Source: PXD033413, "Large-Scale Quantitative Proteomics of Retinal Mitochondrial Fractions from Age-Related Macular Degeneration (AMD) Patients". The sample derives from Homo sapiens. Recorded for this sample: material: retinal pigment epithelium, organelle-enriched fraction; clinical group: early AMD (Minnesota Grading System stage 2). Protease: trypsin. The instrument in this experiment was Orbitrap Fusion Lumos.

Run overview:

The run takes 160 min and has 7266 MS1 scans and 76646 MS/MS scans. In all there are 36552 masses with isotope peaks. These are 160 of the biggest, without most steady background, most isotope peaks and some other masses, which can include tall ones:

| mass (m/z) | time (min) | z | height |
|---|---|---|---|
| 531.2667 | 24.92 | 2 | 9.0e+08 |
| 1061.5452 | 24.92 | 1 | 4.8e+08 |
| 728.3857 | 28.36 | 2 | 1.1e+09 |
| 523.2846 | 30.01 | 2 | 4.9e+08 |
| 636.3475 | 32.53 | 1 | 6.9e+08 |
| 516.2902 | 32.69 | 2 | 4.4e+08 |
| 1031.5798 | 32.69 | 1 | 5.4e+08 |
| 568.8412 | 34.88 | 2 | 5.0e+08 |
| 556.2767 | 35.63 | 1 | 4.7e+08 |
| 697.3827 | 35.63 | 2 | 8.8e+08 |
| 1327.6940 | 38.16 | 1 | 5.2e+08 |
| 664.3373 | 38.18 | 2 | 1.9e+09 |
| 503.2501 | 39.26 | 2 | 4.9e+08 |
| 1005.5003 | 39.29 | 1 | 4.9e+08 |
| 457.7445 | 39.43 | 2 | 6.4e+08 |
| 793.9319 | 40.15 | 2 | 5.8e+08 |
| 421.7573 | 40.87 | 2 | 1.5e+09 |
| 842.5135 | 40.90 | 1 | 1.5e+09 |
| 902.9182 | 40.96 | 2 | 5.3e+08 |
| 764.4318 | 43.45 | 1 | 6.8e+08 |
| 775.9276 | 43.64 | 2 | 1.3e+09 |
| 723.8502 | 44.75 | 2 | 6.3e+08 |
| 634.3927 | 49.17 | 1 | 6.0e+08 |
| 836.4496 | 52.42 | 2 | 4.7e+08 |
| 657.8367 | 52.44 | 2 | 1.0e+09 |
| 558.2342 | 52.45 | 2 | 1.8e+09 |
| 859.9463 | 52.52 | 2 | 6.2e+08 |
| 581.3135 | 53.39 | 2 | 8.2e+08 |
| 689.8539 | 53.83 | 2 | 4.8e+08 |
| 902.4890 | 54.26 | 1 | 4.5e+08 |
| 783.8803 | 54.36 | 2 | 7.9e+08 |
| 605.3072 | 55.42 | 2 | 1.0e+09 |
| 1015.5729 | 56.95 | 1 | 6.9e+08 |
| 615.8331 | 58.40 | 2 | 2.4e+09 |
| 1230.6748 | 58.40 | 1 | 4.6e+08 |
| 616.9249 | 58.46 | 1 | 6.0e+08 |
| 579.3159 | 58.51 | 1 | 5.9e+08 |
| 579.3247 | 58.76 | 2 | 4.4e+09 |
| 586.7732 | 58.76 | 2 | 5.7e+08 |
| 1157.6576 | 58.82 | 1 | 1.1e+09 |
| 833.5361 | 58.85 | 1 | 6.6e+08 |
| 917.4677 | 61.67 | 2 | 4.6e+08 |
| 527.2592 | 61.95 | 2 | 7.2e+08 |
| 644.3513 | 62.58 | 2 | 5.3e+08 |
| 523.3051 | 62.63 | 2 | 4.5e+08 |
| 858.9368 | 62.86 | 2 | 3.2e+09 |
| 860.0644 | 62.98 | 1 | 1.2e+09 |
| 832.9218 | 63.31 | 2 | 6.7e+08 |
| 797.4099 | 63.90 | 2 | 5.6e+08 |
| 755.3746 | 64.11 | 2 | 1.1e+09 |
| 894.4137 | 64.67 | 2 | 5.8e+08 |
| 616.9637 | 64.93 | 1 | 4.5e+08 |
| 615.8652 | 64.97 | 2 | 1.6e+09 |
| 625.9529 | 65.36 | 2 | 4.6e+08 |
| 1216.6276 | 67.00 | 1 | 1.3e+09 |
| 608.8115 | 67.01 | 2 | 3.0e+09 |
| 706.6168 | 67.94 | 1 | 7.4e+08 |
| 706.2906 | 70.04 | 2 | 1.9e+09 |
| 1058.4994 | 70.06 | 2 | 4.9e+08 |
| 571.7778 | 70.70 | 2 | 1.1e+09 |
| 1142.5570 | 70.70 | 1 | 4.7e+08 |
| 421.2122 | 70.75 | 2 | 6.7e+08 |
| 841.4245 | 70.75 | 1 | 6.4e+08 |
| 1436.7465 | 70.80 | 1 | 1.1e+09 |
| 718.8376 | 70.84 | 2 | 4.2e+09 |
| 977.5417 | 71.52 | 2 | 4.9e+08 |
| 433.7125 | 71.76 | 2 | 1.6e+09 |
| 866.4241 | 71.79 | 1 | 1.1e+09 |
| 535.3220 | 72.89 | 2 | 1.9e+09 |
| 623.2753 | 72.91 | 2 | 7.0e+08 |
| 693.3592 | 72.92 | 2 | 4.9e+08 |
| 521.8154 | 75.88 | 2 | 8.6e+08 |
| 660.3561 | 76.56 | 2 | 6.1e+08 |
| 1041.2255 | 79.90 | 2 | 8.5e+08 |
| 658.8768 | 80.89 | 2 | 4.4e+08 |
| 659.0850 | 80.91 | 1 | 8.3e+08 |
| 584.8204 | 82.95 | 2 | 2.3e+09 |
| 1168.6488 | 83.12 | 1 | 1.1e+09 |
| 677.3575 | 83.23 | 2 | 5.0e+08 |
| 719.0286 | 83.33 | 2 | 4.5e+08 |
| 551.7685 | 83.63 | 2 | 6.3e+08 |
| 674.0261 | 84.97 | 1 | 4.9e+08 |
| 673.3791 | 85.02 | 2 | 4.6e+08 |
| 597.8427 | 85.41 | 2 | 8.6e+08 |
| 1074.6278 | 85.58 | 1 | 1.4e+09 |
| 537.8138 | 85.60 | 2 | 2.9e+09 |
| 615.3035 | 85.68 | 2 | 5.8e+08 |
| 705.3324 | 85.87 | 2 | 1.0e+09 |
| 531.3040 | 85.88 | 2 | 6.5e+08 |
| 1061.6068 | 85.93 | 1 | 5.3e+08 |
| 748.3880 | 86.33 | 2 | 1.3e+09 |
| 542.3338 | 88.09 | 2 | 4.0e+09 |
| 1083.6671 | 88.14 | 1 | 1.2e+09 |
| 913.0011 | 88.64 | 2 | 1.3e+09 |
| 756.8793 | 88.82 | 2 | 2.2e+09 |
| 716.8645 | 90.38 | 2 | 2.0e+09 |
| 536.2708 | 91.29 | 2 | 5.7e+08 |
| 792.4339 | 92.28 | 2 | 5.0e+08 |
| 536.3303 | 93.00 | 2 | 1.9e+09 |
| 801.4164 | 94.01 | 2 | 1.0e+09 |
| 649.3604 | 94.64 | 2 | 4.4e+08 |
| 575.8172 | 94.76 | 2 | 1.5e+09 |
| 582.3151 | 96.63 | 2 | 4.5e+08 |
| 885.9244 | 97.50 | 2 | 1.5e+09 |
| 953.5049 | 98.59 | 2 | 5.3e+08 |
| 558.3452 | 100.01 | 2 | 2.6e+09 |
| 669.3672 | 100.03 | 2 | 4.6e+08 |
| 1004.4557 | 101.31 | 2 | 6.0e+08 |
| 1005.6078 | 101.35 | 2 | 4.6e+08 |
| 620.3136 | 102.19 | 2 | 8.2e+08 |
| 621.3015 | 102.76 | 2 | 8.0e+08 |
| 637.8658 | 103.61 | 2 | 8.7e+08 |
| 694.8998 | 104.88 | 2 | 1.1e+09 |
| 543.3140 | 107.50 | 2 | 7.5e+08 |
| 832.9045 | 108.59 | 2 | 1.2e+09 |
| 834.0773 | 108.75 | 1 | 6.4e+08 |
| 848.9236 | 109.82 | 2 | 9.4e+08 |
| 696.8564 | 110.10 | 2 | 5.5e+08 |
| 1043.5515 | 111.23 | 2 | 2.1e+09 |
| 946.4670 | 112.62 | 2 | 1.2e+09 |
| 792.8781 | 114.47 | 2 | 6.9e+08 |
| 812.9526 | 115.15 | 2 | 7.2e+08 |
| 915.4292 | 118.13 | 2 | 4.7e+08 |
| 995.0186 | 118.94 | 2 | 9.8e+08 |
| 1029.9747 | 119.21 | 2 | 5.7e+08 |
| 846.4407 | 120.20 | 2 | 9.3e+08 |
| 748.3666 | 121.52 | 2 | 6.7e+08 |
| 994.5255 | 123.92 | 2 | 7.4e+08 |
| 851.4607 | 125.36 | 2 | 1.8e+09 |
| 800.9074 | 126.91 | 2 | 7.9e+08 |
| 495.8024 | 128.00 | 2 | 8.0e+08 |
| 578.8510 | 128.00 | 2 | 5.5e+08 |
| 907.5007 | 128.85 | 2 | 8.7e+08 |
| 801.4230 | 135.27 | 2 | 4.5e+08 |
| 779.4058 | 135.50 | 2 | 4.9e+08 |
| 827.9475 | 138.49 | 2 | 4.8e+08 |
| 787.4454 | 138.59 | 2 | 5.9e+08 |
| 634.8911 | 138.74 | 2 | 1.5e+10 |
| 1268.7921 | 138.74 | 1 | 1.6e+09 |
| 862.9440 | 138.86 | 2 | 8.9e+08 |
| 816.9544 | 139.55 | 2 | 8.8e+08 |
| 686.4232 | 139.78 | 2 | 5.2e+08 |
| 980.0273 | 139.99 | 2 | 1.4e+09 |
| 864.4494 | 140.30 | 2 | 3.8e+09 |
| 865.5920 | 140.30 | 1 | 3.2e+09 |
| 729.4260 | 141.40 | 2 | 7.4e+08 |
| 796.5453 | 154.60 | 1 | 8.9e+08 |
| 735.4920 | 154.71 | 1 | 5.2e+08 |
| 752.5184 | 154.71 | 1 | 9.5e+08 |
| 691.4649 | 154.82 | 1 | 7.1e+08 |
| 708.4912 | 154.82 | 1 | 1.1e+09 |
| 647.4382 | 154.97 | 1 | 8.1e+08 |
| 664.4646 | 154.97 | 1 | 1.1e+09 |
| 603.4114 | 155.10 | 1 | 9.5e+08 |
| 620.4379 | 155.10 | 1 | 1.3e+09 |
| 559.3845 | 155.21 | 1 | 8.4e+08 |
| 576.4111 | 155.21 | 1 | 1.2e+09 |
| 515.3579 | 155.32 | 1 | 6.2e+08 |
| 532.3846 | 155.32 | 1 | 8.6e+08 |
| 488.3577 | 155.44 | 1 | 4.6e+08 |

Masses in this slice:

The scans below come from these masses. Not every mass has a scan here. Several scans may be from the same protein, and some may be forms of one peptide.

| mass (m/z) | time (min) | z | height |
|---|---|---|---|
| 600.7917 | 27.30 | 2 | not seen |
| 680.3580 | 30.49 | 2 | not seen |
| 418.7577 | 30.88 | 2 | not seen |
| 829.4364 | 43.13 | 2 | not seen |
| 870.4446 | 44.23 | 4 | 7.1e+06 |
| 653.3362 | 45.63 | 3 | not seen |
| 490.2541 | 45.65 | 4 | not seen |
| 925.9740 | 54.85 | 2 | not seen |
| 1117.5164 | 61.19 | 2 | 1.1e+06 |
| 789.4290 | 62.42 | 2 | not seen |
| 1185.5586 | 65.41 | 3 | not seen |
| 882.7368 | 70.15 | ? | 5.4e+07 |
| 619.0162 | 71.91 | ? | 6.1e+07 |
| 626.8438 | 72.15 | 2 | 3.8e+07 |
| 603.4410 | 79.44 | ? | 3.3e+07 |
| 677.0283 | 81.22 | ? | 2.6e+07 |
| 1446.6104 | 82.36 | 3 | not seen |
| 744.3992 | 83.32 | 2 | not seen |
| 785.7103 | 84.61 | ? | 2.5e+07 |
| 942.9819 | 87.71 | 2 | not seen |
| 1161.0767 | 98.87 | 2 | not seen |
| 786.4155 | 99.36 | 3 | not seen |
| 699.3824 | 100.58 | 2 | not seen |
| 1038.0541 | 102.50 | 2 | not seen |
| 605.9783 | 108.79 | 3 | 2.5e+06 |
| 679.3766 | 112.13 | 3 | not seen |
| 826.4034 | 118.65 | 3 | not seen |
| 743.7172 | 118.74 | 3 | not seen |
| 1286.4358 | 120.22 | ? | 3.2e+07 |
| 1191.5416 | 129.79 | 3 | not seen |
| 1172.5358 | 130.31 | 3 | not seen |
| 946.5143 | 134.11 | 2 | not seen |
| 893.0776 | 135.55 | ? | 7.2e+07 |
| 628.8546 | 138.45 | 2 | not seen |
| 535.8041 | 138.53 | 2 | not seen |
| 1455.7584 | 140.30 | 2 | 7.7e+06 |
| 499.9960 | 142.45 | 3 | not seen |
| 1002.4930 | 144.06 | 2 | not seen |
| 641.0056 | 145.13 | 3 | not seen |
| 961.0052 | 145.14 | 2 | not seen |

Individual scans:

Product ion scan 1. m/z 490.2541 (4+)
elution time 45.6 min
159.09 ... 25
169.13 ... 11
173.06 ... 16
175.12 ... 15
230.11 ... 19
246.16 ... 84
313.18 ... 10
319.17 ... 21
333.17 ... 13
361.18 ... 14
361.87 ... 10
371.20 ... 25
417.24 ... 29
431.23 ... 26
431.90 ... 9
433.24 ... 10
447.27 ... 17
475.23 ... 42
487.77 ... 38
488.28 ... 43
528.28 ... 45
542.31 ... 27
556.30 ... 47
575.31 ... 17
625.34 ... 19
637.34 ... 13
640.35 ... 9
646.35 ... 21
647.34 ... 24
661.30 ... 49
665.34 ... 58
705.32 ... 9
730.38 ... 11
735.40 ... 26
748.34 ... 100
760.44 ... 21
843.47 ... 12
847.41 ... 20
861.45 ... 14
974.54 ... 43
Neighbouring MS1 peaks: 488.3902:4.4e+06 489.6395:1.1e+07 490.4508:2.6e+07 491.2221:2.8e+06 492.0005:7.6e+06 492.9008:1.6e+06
Putative peptide: ERLEHPVLHVSWNDAR
Estimated confidence: 0.99
Matched peaks: W immonium 159.09, y1 175.12, y2 246.16, b5^2+ 333.17, y3 361.18, b9^3+ 371.20, b7^2+ 431.23, y11^3+ 431.90, b11^3+ 433.24, internal HPVL 447.27, y4 475.23, b8^2+ 487.77, b8^2+ isotope 488.28, b4 528.28, b9^2+ 556.30, a5 637.34, b11-H2O^2+ 640.35, y11^2+ 647.34, y5 661.30, b5 665.34, y6 748.34, y7 847.41, b7 861.45, b8 974.54

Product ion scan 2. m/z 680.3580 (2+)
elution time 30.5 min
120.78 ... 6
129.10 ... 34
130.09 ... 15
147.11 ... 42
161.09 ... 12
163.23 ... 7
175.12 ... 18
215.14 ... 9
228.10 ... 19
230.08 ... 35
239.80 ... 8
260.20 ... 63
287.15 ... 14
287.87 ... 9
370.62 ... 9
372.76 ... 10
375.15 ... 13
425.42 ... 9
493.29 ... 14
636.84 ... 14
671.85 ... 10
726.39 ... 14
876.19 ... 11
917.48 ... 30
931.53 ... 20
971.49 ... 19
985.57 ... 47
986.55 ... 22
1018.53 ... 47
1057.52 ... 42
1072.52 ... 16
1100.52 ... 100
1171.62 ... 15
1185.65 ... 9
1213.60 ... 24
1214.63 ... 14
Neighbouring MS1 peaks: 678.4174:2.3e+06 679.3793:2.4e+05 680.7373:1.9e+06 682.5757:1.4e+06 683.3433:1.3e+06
Putative peptide: STGEPTREIELK
Estimated confidence: 0.99
Matched peaks: y1-H2O 129.10, y1-NH3 130.09, y1 147.11, a2 161.09, b3-H2O 228.10, y2 260.20, b4 375.15, y8^2+ 493.29, y11^2+ 636.84, parent-NH3^2+ 671.85, b9 971.49, y8 985.57, a10 1072.52, b10 1100.52, y10 1171.62, b11 1213.60

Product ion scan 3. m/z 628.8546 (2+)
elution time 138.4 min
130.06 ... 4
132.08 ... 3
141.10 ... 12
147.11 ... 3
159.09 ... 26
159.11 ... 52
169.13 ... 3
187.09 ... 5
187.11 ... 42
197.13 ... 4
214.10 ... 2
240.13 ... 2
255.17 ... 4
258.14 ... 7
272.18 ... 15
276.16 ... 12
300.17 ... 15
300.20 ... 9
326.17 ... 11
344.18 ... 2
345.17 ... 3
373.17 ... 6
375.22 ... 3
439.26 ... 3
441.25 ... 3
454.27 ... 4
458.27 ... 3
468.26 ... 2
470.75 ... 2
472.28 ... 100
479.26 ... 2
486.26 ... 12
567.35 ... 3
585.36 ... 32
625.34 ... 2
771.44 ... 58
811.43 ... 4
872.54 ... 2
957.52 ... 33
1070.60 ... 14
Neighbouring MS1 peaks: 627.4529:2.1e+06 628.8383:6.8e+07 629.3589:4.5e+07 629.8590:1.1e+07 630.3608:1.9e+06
Putative peptide: SVLWWLPVEK
Estimated confidence: 0.99
Matched peaks: y1 147.11, W immonium 159.09, a2 159.11, internal PV-CO 169.13, b2 187.11, internal PV 197.13, y2-H2O 258.14, internal LW-CO 272.18, y2 276.16, internal LW 300.17, b3 300.20, internal PVE 326.17, internal WW-CO 345.17, internal WW 373.17, y3 375.22, internal LPVE 439.26, y4-H2O 454.27, b4-H2O 468.26, y7-NH3^2+ 470.75, y4 472.28, y7^2+ 479.26, y5-H2O 567.35, y5 585.36, y6 771.44, y7 957.52, y8 1070.60

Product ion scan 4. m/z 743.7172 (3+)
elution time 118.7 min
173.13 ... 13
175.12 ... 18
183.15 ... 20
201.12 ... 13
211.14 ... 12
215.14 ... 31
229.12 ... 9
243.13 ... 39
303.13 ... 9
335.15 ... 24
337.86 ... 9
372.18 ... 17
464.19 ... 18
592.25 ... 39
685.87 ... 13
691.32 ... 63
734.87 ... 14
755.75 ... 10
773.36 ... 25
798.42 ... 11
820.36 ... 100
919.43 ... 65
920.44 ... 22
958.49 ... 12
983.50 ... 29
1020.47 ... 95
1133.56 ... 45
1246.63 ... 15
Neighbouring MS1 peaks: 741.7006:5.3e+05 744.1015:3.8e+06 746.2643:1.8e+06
Putative peptide: IEEVSNTPLLLTVEVQEC(cam)R
Estimated confidence: 0.99
Matched peaks: internal TV-CO 173.13, y1 175.12, internal PL-CO 183.15, internal TV 201.12, internal PL 211.14, a2 215.14, internal EV 229.12, b2 243.13, internal SNT 303.13, y2 335.15, b3 372.18, y3 464.19, y4 592.25, y5 691.32, b7 773.36, y6 820.36, y7 919.43, b9 983.50, y8 1020.47, y9 1133.56, y10 1246.63

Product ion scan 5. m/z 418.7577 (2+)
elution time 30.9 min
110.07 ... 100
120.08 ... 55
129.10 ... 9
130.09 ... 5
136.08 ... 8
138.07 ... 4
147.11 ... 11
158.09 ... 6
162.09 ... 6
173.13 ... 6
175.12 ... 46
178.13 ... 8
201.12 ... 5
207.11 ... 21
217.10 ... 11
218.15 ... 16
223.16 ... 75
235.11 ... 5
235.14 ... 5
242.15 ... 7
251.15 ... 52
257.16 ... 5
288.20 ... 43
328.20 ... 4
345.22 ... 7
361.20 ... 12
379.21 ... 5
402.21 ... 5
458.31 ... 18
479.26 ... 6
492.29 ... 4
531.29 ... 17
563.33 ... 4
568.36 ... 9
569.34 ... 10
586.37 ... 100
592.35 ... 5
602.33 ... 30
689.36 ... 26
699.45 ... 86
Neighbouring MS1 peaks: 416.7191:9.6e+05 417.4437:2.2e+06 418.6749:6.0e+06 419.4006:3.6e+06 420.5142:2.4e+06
Putative peptide: HLQLAVR
Estimated confidence: 0.99
Matched peaks: H immonium 110.07, y1-NH3 158.09, y1 175.12, a2 223.16, internal LQ 242.15, b2 251.15, y2-NH3 257.16, y3-NH3 328.20, y3 345.22, b3-H2O 361.20, b3 379.21, y4 458.31, b4 492.29, b5 563.33, y5-NH3 569.34, y5 586.37, y6 699.45

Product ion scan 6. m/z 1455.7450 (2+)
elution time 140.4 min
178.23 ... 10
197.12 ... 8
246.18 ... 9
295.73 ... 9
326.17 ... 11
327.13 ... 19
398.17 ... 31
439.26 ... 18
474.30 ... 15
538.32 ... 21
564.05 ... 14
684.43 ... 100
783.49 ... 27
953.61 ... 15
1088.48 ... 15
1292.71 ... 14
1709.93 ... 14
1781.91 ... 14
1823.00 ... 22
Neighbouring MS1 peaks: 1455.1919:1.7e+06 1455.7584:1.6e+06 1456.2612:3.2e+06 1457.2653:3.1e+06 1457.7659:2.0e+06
Putative peptide: YYALC(cam)GFGGVLSC(cam)GLTHTAVVPLDLVK
Estimated confidence: 0.90
Matched peaks: y2 246.18, internal PLD 326.17, b2 327.13, b3 398.17, internal PLDL 439.26, y4 474.30, internal PLDLV 538.32, y6 684.43, y7 783.49, y9 953.61, b10 1088.48, y16 1709.93, y17 1823.00

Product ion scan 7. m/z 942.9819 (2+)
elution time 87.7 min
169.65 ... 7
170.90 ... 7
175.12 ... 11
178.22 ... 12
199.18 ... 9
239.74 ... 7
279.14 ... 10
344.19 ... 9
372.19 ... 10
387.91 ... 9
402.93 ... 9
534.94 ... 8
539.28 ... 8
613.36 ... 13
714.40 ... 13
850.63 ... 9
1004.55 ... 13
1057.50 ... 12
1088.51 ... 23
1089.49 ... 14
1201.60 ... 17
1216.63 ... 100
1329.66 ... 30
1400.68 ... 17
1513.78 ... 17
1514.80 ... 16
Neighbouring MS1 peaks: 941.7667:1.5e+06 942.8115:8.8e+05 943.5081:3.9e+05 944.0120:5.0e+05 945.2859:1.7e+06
Putative peptide: SAGGVLAGALC(cam)NSNPELVR
Estimated confidence: 0.90
Matched peaks: y1 175.12, a5 344.19, b5 372.19, y5 613.36, y9 1088.51, y10 1201.60, y12 1329.66, y13 1400.68, y14 1513.78

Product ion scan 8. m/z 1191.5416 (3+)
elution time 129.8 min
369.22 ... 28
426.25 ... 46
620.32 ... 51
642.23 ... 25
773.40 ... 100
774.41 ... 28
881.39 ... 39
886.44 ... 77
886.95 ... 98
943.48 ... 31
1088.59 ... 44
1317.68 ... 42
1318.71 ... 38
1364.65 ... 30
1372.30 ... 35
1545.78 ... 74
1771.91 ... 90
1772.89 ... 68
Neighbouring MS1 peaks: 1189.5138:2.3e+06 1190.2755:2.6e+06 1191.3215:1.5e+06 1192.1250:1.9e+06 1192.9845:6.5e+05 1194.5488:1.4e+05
Putative peptide: VDSDDQWGEYSC(cam)VFLPEPMGTANIQLH(cam)GPPR
Estimated confidence: 0.40
Matched peaks: y3 369.22, y4 426.25, y5 620.32, b6-H2O 642.23, y14^2+ 773.40, y16^2+ 886.44, y16^2+ isotope 886.95, y9 1088.59, y12 1317.68, y14 1545.78

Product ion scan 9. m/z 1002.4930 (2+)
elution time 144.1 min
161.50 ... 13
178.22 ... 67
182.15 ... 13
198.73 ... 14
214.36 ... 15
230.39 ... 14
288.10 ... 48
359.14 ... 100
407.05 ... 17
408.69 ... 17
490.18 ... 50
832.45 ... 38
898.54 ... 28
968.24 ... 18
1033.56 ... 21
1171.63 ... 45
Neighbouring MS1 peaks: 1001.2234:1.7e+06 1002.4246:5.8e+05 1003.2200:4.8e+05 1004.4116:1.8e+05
Putative peptide: (ac)-MNAMLETPELPAVFDGVK
Estimated confidence: 0.90
Matched peaks: b2 288.10, b3 359.14, b4 490.18, y8 832.45, y11 1171.63

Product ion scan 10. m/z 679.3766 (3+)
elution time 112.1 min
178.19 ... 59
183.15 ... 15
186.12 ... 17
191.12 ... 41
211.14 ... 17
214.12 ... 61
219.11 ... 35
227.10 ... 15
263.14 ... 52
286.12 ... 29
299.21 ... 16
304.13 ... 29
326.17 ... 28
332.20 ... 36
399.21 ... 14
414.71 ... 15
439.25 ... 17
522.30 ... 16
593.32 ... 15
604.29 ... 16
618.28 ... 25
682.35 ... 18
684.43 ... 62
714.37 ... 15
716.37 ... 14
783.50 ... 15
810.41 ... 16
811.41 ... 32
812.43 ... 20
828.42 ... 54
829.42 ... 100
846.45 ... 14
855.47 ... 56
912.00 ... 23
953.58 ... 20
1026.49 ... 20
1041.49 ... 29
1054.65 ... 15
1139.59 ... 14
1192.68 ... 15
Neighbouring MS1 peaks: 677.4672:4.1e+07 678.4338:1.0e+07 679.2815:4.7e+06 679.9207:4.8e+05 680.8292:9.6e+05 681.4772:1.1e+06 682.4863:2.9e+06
Compared with scan 6, the neutral mass is about 874.37 Da lighter. The peaks in common include that scan's y6 and y7. Shifted by that mass: scan 6's b10 to 214.12 (b3 here).
Putative peptide: GGVLSC(cam)GLTHTAVVPLDLVK
Estimated confidence: 0.90
Matched peaks: a3 186.12, b3 214.12, internal PLDL 439.25, y6 684.43, b15-H2O^2+ 716.37, y7 783.50, y16-H2O^2+ 846.45, y16^2+ 855.47, y17^2+ 912.00, y10 1054.65

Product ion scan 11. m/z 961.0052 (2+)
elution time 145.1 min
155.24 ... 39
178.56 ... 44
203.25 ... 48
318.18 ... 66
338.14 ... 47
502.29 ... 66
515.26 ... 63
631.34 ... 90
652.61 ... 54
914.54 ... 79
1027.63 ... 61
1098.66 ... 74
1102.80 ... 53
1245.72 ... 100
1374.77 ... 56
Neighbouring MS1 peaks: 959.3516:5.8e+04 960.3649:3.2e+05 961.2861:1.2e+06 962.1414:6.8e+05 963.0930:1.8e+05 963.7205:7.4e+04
Putative peptide: GPGTSFEFALAIVEALNGK
Estimated confidence: 0.90
Matched peaks: y3 318.18, y5 502.29, y6 631.34, y9 914.54, y10 1027.63, y11 1098.66, y12 1245.72, y13 1374.77

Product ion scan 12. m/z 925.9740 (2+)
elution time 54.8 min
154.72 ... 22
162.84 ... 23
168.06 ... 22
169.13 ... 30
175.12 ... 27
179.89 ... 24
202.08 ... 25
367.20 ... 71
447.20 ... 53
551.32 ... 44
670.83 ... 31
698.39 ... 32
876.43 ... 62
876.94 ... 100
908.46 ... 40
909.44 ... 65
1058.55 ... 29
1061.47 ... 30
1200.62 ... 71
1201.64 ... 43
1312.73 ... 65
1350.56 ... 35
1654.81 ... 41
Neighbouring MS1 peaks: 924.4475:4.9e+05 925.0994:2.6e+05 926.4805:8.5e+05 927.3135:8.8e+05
Putative peptide: unassigned

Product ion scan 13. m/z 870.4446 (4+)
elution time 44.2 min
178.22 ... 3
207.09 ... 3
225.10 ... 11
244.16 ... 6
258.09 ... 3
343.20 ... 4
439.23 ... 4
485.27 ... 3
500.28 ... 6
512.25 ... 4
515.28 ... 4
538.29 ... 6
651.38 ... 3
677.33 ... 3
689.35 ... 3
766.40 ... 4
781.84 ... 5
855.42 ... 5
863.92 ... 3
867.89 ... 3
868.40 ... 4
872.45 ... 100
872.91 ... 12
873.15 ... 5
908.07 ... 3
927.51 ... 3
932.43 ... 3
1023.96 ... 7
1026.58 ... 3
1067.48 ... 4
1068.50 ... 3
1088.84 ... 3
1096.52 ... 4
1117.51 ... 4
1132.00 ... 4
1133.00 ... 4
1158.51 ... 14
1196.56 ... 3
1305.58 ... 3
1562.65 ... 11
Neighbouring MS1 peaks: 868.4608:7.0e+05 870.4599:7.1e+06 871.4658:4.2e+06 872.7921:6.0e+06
Putative peptide: not identified

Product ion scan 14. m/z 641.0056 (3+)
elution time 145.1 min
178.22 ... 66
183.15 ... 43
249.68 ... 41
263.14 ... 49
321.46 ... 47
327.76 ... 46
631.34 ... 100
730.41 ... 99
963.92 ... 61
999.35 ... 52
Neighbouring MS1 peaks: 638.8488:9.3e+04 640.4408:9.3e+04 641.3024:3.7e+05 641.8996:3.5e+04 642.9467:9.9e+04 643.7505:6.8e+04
Putative peptide: GPGTSFEFALAIVEALNGK
Estimated confidence: 0.60
Matched peaks: y6 631.34, y7 730.41

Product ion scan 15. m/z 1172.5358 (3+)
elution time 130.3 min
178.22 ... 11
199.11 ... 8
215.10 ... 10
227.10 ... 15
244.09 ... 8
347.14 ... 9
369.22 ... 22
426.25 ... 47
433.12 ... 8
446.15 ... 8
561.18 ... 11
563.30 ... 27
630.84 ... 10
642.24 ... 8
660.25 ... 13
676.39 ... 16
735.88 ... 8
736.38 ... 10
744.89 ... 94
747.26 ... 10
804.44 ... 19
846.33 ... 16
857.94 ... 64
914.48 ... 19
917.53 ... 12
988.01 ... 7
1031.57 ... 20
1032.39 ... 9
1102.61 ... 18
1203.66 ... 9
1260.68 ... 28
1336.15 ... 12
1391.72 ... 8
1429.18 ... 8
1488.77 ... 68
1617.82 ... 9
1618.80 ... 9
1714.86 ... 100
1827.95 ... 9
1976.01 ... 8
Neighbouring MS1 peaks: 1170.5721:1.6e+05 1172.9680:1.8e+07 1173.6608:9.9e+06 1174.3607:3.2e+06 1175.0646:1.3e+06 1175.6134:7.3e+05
Putative peptide: VDSDDQWGEYSC(cam)VFLPEPMGTANIQLHGPPR
Estimated confidence: 0.99
Matched peaks: internal PE-CO 199.11, b2 215.10, internal PE 227.10, internal DQ 244.09, internal SC(cam)V 347.14, y3 369.22, y4 426.25, internal DSDD 433.12, internal SDDQ 446.15, y5 563.30, y12^2+ 630.84, b6-H2O 642.24, b6 660.25, y6 676.39, y14-H2O^2+ 735.88, y14-NH3^2+ 736.38, y14^2+ 744.89, y7 804.44, b7 846.33, y16^2+ 857.94, y17^2+ 914.48, y8 917.53, y18^2+ 988.01, y9 1031.57, b9 1032.39, y10 1102.61, y11 1203.66, y12 1260.68, y13 1391.72, y14 1488.77, y15 1617.82, y16 1714.86, y17 1827.95

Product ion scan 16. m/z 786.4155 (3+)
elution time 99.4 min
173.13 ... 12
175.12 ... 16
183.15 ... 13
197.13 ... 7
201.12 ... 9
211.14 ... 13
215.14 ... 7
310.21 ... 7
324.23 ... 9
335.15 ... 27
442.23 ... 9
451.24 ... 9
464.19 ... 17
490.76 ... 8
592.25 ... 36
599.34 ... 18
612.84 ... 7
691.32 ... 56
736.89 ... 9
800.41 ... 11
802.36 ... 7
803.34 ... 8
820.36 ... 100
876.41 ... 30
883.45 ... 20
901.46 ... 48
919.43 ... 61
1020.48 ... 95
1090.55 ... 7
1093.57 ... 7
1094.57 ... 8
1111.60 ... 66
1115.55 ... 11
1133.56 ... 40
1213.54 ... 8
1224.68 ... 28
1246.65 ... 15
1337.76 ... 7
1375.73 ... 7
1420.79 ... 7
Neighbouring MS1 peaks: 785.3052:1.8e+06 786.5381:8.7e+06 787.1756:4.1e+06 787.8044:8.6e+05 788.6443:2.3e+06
Compared with scan 4, the neutral mass is about 128.09 Da heavier. The peaks in common include scan 4's y3, y4, y5, y6, y7, y8, y9 and y10. Moved by the same mass: scan 4's b7 to 901.46 (b8 here), b9 to 1111.60 (b10 here).
Putative peptide: KIEEVSNTPLLLTVEVQEC(cam)R
Estimated confidence: 0.99
Matched peaks: internal TV-CO 173.13, y1 175.12, internal PL-CO 183.15, internal LT-H2O 197.13, internal TV 201.12, internal PL 211.14, internal LT 215.14, internal PLL 324.23, y2 335.15, b8-H2O^2+ 442.23, b8^2+ 451.24, y3 464.19, b9-H2O^2+ 490.76, y4 592.25, b5 599.34, b11^2+ 612.84, y5 691.32, b7 800.41, y6 820.36, b8-H2O 883.45, b8 901.46, y7 919.43, y8 1020.48, b10-NH3 1094.57, b10 1111.60, y9-H2O 1115.55, y9 1133.56, b11 1224.68, y10 1246.65, b12 1337.76, b13-H2O 1420.79

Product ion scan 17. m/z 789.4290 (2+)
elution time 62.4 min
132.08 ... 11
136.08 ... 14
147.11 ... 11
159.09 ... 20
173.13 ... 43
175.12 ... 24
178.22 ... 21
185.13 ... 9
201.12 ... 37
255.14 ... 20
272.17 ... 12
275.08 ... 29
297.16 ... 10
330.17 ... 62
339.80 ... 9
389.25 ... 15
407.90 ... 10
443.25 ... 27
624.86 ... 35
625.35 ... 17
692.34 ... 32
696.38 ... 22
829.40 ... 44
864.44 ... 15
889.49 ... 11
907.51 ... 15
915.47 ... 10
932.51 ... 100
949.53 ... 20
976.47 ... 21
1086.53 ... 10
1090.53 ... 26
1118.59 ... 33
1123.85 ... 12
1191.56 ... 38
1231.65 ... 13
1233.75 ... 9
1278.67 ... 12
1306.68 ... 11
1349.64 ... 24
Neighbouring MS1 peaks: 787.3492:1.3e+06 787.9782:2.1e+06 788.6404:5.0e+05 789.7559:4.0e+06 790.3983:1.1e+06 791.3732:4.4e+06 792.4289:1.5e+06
Putative peptide: SLELWPRPQQAPR
Estimated confidence: 0.99
Matched peaks: W immonium 159.09, a2 173.13, y1 175.12, b2 201.12, y2-NH3 255.14, y2 272.17, internal QAP 297.16, b3 330.17, b4 443.25, y10^2+ 624.86, y6 696.38, y8-NH3 932.51, y8 949.53, y9-NH3 1118.59, y10-NH3 1231.65, b11 1306.68
Likely co-fragmented peptide: NC(cam)LTNFHGMDLTR/2 at m/z 789.86, with b2 275.08, y3 389.25, y6 692.34, y7 829.40, y8 976.47, y10 1191.56

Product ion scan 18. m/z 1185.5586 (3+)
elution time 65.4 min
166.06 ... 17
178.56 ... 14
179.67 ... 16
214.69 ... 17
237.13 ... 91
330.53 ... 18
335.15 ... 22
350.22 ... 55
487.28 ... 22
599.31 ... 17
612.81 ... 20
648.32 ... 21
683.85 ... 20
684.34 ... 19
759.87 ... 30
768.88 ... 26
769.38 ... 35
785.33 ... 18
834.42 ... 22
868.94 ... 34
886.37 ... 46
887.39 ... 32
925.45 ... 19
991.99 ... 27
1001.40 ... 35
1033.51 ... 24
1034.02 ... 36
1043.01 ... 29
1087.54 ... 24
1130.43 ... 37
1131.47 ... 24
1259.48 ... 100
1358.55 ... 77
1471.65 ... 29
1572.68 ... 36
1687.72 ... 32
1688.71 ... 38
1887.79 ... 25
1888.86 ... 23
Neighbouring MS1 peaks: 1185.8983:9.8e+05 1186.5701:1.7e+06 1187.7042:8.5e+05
Putative peptide: VHIHATYHQHAASTISIDTLVEEDTGTYEC(cam)R
Estimated confidence: 0.99
Matched peaks: b2 237.13, y2 335.15, b3 350.22, b4 487.28, b10^2+ 612.81, b11^2+ 648.32, b12^2+ 683.85, b14-H2O^2+ 768.88, b14-NH3^2+ 769.38, y6 785.33, b15^2+ 834.42, b16-H2O^2+ 868.94, y7 886.37, b18^2+ 991.99, y8 1001.40, b19-H2O^2+ 1033.51, b19-NH3^2+ 1034.02, b9 1087.54, y9 1130.43, y10 1259.48, y11 1358.55, y12 1471.65, y13 1572.68, y14 1687.72, y14 isotope 1688.71

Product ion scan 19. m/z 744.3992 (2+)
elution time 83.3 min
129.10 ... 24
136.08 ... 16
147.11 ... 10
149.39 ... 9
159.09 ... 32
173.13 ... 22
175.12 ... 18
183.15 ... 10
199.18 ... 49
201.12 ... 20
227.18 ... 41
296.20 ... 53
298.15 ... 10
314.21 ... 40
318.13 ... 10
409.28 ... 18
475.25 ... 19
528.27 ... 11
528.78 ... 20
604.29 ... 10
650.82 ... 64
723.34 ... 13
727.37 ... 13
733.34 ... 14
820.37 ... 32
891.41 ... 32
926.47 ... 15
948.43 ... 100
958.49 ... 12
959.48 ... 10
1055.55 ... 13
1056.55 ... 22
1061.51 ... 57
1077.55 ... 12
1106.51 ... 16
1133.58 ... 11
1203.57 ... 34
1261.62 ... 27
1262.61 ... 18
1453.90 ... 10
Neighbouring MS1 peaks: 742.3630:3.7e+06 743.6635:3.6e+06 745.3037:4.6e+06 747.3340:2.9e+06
Putative peptide: LLSILGASEEDNVK
Estimated confidence: 0.99
Matched peaks: y1-H2O 129.10, y1 147.11, internal LS-CO 173.13, a2 199.18, internal LS 201.12, b2 227.18, b3-H2O 296.20, b3 314.21, b4-H2O 409.28, y4 475.25, y5 604.29, y6 733.34, y7 820.37, y8 891.41, y9 948.43, y10 1061.51, y12 1261.62

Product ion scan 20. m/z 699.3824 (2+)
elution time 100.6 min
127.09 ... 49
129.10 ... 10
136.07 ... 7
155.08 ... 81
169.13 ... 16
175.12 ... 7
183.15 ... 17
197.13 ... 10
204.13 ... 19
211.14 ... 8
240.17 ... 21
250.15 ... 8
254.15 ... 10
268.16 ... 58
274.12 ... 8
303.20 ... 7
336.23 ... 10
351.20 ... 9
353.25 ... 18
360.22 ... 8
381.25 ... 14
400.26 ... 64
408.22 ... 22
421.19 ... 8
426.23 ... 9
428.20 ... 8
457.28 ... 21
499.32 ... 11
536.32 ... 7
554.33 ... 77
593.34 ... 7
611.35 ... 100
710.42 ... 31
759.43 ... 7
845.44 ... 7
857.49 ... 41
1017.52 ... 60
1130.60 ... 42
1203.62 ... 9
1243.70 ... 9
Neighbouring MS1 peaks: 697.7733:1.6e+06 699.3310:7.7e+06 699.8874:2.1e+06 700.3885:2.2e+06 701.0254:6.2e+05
Putative peptide: GPILC(cam)FVGPPGVGK
Estimated confidence: 0.99
Matched peaks: a2 127.09, y1-H2O 129.10, b2 155.08, internal PI-CO 183.15, y2 204.13, internal PI 211.14, a3 240.17, b3-H2O 250.15, internal VGP 254.15, b3 268.16, internal LC(cam) 274.12, y3 303.20, internal VGPP 351.20, a4 353.25, y4 360.22, b4 381.25, internal PPGVG 408.22, internal LC(cam)F 421.19, y5 457.28, y6 554.33, y7 611.35, y8 710.42, y9 857.49, y10 1017.52, y11 1130.60

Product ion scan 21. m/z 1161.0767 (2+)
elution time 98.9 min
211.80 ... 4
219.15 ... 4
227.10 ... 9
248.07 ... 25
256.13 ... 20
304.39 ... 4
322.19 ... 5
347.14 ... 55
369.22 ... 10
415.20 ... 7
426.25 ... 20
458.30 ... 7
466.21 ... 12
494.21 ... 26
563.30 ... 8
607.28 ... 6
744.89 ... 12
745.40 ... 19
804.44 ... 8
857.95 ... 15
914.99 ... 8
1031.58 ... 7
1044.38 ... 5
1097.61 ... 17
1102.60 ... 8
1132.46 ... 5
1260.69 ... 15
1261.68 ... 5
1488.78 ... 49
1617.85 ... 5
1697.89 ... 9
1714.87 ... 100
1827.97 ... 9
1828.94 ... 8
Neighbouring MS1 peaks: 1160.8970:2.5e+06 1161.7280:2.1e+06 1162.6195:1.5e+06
Relative to scan 15, this peptide measures about 1194.45 Da lighter. Shared peaks include scan 15's y10, y12, y14, y14^2+, y15, y16, y16^2+ and y17.
Putative peptide: SC(cam)VFLPEPMGTANIQLHGPPR
Estimated confidence: 0.99
Matched peaks: internal PE 227.10, b2 248.07, b3 347.14, y3 369.22, y4 426.25, a4 466.21, b4 494.21, y5 563.30, b5 607.28, y14^2+ 744.89, y14^2+ isotope 745.40, y7 804.44, y16^2+ 857.95, y9 1031.58, y10 1102.60, y12 1260.69, y14 1488.78, y15 1617.85, y16 1714.87, y17 1827.97

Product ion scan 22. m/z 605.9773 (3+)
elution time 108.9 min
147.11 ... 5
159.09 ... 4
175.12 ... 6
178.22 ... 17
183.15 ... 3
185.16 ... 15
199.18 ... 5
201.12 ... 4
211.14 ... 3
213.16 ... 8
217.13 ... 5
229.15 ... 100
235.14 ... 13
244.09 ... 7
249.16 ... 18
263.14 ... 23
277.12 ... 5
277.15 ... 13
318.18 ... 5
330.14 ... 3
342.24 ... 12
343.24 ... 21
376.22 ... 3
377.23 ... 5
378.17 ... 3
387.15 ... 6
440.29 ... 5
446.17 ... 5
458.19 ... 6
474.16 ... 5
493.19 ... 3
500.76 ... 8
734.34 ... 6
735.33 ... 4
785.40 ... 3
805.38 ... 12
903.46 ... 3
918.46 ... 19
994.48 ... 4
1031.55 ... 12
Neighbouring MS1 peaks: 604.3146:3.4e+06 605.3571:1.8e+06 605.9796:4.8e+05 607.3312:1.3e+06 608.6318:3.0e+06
Putative peptide: VLVDDGWILAYC(cam)HVR
Estimated confidence: 0.90
Matched peaks: W immonium 159.09, y1 175.12, a2 185.16, b2 213.16, internal VDDG 387.15, internal DDGW 474.16, y5 734.34, b7 785.40, y6 805.38, y7 918.46, y8 1031.55

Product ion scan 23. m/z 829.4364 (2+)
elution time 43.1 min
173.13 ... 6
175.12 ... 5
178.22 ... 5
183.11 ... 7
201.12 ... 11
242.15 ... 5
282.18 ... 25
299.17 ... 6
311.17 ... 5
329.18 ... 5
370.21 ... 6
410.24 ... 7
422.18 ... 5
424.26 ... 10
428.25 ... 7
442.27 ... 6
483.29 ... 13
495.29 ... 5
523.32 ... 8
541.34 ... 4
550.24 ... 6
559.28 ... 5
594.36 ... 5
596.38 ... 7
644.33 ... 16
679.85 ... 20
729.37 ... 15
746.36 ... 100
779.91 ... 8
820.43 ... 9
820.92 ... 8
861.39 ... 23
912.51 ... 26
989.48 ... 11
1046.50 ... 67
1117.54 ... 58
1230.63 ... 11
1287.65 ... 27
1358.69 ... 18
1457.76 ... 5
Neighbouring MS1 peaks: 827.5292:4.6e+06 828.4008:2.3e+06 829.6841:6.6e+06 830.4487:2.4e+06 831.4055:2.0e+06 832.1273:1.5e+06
Putative peptide: VTVAGLAGKDPVQC(cam)SR
Estimated confidence: 0.99
Matched peaks: a2 173.13, y1 175.12, b2-H2O 183.11, b2 201.12, internal AGL 242.15, b3-H2O 282.18, internal GLAG 299.17, internal TVAG 329.18, b5-H2O 410.24, y3 422.18, b5 428.25, b6-H2O 523.32, b6 541.34, y4 550.24, y10^2+ 559.28, b7-H2O 594.36, y12^2+ 644.33, y13^2+ 679.85, y14^2+ 729.37, y6 746.36, y15^2+ 779.91, parent-H2O^2+ 820.43, parent-NH3^2+ 820.92, y7 861.39, b10 912.51, y8 989.48, y9 1046.50, y10 1117.54, y11 1230.63, y12 1287.65, y13 1358.69, y14 1457.76

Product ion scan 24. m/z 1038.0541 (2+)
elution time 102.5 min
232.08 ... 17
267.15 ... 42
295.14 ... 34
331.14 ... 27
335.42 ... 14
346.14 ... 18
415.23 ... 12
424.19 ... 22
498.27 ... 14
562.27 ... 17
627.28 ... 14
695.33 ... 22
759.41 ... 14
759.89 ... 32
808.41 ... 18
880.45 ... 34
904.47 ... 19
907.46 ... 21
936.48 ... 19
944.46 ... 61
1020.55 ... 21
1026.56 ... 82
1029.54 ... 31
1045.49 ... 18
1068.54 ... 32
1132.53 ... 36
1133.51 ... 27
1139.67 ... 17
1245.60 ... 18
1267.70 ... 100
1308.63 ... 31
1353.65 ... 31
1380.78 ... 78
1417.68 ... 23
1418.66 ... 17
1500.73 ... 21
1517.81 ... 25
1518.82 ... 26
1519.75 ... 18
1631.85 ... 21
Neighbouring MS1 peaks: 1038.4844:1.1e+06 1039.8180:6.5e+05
Putative peptide: C(cam)AVLNHLGALPNIELTSPR
Estimated confidence: 0.90
Matched peaks: b2 232.08, b3 331.14, b6 695.33, b7 808.41, b9 936.48, y9 1026.56, parent-NH3^2+ 1029.54, y12 1267.70, y13 1380.78

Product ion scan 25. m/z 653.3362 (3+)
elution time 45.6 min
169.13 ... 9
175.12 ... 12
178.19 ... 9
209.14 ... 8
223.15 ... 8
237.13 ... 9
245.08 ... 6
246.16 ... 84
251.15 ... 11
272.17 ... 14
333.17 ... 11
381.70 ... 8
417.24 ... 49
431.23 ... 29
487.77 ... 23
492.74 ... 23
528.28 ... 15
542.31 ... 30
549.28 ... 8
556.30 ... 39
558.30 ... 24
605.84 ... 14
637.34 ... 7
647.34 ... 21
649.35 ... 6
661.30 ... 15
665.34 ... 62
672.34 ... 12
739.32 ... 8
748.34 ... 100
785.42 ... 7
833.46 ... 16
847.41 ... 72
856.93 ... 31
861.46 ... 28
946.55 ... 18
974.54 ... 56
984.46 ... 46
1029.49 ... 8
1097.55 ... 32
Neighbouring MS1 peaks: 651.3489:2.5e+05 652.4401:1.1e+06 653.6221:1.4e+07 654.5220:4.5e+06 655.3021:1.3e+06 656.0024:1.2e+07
The same neutral mass as scan 1, at another charge and at about the same time. Shared peaks include scan 1's b8^2+, b9^2+, y1, y2, y5, y6, y7 and y11^2+.
Putative peptide: ERLEHPVLHVSWNDAR
Estimated confidence: 0.98
Matched peaks: y1 175.12, internal HV-CO 209.14, internal LH-CO 223.15, internal HV 237.13, y2 246.16, internal LH 251.15, b5^2+ 333.17, b6^2+ 381.70, b7^2+ 431.23, b8^2+ 487.77, y8^2+ 492.74, b4 528.28, y9^2+ 549.28, b9^2+ 556.30, b10^2+ 605.84, a5 637.34, y11^2+ 647.34, b11^2+ 649.35, y5 661.30, b5 665.34, y6 748.34, a7 833.46, y7 847.41, b14^2+ 856.93, b7 861.46, a8 946.55, b8 974.54, y8 984.46, y9 1097.55

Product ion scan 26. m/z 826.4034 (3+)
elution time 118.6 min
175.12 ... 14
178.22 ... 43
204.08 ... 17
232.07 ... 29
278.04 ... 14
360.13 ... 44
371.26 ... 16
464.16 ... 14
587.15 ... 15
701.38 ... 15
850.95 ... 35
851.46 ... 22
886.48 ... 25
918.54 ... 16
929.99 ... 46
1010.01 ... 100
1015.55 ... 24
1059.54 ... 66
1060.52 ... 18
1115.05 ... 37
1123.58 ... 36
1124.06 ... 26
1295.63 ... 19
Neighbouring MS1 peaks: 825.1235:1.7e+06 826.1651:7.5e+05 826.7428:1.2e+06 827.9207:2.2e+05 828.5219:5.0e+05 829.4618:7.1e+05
Putative peptide: AC(cam)QVC(cam)SAWIASGVVSDLNDLRR
Estimated confidence: 0.90
Matched peaks: y1 175.12, a2 204.08, b2 232.07, b3 360.13, y13^2+ 701.38, y15^2+ 850.95, y16^2+ 886.48, y17^2+ 929.99, y18^2+ 1010.01, y19^2+ 1059.54, y20-NH3^2+ 1115.05, y20^2+ 1123.58

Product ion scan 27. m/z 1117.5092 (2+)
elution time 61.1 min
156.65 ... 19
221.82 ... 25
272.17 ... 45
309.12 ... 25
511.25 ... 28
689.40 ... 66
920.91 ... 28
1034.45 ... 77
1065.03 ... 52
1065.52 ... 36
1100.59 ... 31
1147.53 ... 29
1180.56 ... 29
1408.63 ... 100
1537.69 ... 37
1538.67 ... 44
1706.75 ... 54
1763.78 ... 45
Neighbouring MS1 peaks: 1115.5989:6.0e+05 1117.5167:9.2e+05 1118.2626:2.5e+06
Putative peptide: ELTQGPAESSSLSGC(cam)GSWQPR
Estimated confidence: 0.90
Matched peaks: y2 272.17, b5-H2O 511.25, y9 1034.45, y10 1147.53, y13 1408.63, y14 1537.69

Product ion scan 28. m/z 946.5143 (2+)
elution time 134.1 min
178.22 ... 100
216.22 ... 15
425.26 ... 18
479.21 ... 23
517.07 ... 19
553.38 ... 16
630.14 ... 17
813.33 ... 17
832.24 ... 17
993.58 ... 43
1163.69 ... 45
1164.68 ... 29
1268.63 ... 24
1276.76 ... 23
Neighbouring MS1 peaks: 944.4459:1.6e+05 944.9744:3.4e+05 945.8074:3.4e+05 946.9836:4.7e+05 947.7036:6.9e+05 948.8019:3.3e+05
Putative peptide: IGSDQDLGIELLNVLHR
Estimated confidence: 0.90
Matched peaks: y3 425.26, y8 993.58, y10 1163.69, y11 1276.76

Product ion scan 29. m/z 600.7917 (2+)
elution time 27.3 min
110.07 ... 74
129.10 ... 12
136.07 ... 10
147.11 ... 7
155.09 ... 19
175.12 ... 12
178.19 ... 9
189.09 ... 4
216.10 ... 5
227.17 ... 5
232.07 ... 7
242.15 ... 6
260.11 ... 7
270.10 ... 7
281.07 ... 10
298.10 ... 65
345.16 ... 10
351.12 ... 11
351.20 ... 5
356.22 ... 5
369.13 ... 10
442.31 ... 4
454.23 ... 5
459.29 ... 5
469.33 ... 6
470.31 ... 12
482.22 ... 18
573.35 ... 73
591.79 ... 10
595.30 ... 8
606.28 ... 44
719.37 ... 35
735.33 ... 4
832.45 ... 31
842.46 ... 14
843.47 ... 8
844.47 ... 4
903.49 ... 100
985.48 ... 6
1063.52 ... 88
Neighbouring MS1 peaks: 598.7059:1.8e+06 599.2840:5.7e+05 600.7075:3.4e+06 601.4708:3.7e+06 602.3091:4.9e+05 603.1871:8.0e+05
Putative peptide: HC(cam)ALLGSTGER
Estimated confidence: 0.99
Matched peaks: H immonium 110.07, y1 175.12, internal ST 189.09, internal LL 227.17, internal C(cam)A 232.07, a2 270.10, b2 298.10, internal C(cam)AL 345.16, b3-H2O 351.12, b3 369.13, b4 482.22, parent-H2O^2+ 591.79, b5 595.30, y6 606.28, y7 719.37, y8 832.45, y9 903.49, y10 1063.52

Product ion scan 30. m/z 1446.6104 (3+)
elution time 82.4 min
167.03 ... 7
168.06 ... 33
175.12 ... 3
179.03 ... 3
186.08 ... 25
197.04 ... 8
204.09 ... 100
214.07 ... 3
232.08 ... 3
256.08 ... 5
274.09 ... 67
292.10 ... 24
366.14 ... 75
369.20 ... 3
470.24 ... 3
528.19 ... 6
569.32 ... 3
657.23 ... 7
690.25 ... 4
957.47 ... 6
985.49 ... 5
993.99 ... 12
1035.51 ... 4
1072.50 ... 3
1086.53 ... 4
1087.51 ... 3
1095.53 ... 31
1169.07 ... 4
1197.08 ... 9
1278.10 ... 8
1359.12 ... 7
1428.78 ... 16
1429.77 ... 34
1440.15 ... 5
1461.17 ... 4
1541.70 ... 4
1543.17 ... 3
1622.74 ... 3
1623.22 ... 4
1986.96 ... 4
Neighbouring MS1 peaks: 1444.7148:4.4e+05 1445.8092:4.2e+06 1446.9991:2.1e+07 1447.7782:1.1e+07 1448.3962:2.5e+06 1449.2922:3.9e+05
Putative peptide: ILLTC(cam)SLNDSATEVTGHR plus an N-glycan near 2351 Da; its composition is open
Estimated confidence: 0.90
Matched peaks: HexNAc-2H2O 168.06, y1 175.12, HexNAc-H2O 186.08, HexNAc 204.09, HexHexNAc 366.14, y3 369.20, y4 470.24, Hex2HexNAc 528.19, y5 569.32, y9 957.47, Y0^2+ 993.99, y10 1072.50, Y1^2+ 1095.53, Y2^2+ 1197.08, Y3^2+ 1278.10, Y4^2+ 1359.12, Y5^2+ 1440.15, Y0 1986.96

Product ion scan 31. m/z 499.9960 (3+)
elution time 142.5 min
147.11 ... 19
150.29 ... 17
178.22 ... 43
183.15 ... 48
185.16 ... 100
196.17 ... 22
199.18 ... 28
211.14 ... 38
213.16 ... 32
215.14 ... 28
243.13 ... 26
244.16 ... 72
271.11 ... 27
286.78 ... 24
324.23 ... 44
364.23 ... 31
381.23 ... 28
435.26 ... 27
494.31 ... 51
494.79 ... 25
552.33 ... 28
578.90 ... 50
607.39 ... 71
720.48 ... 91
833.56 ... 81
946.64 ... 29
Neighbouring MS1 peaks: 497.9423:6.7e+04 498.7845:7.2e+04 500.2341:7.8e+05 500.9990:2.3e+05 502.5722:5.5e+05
Putative peptide: VLEPLLLLLLHPK
Estimated confidence: 0.99
Matched peaks: y1 147.11, internal PL-CO 183.15, a2 185.16, internal PL 211.14, b2 213.16, internal LE-CO 215.14, internal LE 243.13, y2 244.16, internal PLL 324.23, internal LLH 364.23, y3 381.23, y4 494.31, b5 552.33, y10^2+ 578.90, y5 607.39, y6 720.48, y7 833.56, y8 946.64

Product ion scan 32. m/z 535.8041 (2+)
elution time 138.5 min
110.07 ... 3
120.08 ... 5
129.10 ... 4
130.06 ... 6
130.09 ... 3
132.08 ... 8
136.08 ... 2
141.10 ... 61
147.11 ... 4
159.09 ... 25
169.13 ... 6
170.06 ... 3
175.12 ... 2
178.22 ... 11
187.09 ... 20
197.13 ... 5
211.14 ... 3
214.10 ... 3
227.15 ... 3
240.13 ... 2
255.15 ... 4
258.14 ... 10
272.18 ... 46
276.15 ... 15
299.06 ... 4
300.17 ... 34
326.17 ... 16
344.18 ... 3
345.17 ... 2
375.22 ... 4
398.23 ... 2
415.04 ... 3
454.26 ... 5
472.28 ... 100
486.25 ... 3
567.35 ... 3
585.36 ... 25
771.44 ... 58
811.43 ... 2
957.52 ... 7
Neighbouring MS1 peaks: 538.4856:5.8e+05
Relative to scan 3, this peptide measures about 186.10 Da lighter. The peaks in common include that scan's y1, y2, y3, y4, y5, y6 and y7.
Putative peptide: LWWLPVEK
Estimated confidence: 0.99
Matched peaks: y1-H2O 129.10, y1-NH3 130.09, y1 147.11, W immonium 159.09, internal PV-CO 169.13, internal PV 197.13, internal LP 211.14, y2-H2O 258.14, a2 272.18, y2 276.15, b2 300.17, internal PVE 326.17, y3 375.22, y4-H2O 454.26, y4 472.28, b3 486.25, y5-H2O 567.35, y5 585.36, y6 771.44, y7 957.52

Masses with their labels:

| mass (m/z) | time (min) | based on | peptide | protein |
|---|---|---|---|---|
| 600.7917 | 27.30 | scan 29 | HC(cam)ALLGSTGER | LIPE |
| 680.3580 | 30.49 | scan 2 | STGEPTREIELK | TEX2 |
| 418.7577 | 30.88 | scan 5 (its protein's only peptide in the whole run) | HLQLAVR | H2AC21 (rests on one peptide) |
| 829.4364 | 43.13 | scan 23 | VTVAGLAGKDPVQC(cam)SR | PARK7 |
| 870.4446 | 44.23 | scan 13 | unknown | - |
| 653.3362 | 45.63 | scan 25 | ERLEHPVLHVSWNDAR | SUMF2 |
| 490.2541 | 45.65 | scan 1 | ERLEHPVLHVSWNDAR | SUMF2 |
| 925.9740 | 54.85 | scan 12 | unknown | - |
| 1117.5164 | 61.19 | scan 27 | ELTQGPAESSSLSGC(cam)GSWQPR | FLCN |
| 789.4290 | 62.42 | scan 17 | SLELWPRPQQAPR | LIPE |
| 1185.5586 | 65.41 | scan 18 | VHIHATYHQHAASTISIDTLVEEDTGTYEC(cam)R | BSG |
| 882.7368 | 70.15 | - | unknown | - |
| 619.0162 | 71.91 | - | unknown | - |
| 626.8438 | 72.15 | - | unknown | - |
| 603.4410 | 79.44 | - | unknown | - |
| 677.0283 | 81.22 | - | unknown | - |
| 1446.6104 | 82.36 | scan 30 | ILLTC(cam)SLNDSATEVTGHR plus an N-glycan near 2351 Da; its composition is open | BSG |
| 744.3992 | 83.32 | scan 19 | LLSILGASEEDNVK | FLCN |
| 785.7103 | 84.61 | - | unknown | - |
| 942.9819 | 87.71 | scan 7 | SAGGVLAGALC(cam)NSNPELVR | PREPL |
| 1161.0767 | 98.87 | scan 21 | SC(cam)VFLPEPMGTANIQLHGPPR | BSG |
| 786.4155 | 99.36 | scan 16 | KIEEVSNTPLLLTVEVQEC(cam)R | TEX2 |
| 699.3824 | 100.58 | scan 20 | GPILC(cam)FVGPPGVGK | LONP2 |
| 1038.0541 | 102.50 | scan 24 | C(cam)AVLNHLGALPNIELTSPR | ABHD2 |
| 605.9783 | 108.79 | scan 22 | VLVDDGWILAYC(cam)HVR | PREPL |
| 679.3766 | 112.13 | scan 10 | GGVLSC(cam)GLTHTAVVPLDLVK | a variant or close relative of SLC25A3 |
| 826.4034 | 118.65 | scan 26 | AC(cam)QVC(cam)SAWIASGVVSDLNDLRR | HEATR5A |
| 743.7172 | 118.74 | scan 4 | IEEVSNTPLLLTVEVQEC(cam)R | TEX2 |
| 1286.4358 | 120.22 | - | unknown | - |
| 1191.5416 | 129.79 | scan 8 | VDSDDQWGEYSC(cam)VFLPEPMGTANIQLH(cam)GPPR (only a guess) | BSG, if the peptide is right |
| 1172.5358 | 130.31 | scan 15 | VDSDDQWGEYSC(cam)VFLPEPMGTANIQLHGPPR | BSG |
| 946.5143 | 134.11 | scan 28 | IGSDQDLGIELLNVLHR | HEATR5A |
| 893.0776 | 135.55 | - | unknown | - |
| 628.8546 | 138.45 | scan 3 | SVLWWLPVEK | SUMF2 |
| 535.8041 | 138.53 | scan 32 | LWWLPVEK | SUMF2 |
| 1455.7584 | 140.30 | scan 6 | YYALC(cam)GFGGVLSC(cam)GLTHTAVVPLDLVK | a variant or close relative of SLC25A3 |
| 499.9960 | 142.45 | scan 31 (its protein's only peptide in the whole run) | VLEPLLLLLLHPK | DOP1A (rests on one peptide) |
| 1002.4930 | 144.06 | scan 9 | (ac)-MNAMLETPELPAVFDGVK | ABHD2 |
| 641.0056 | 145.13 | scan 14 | GPGTSFEFALAIVEALNGK (uncertain) | PARK7, if the peptide is right |
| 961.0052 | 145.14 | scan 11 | GPGTSFEFALAIVEALNGK | PARK7 |

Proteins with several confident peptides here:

- Scans 1, 3, 25 and 32: 3 peptides of Inactive C-alpha-formylglycine-generating enzyme 2 (SUMF2, Q8NBJ7). These scans cover residues 114-123 and 138-153 of its 301 residues.
- Scans 2, 4 and 16: 3 peptides of Testis-expressed protein 2 (TEX2, Q8IWB9). These scans cover residues 372-383 and 1012-1031 of its 1127 residues.
- Scans 6 and 10: 2 peptides of Solute carrier family 25 member 3 (SLC25A3, Q00325) or of its close relatives.
- Scans 7 and 22: 2 peptides of Prolyl endopeptidase-like (PREPL, Q4J6C6). These scans cover residues 496-510 and 559-577 of its 727 residues.
- Scans 9 and 24: 2 peptides of Monoacylglycerol lipase ABHD2 (ABHD2, P08910). These scans cover residues 1-18 and 157-175 of its 425 residues.
- Scans 11 and 23: 2 peptides of Parkinson disease protein 7 (PARK7, Q99497). These scans cover residues 33-48 and 157-175 of its 189 residues. Scan 14 may belong here too.
- Scans 15, 18, 21 and 30: 4 peptides of Basigin (BSG, P35613). These scans cover residues 79-109, 153-170 and 192-222 of its 385 residues. Scan 8 may belong here too.
- Scans 17 and 29: 2 peptides of Hormone-sensitive lipase (LIPE, Q05469). These scans cover residues 630-642 and 708-718 of its 1076 residues.
- Scans 19 and 27: 2 peptides of Folliculin (FLCN, Q8NFG4). These scans cover residues 321-341 and 535-548 of its 579 residues.
- Scans 26 and 28: 2 peptides of HEAT repeat-containing protein 5A (HEATR5A, Q86XA9). These scans cover residues 1338-1359 and 1596-1612 of its 2040 residues.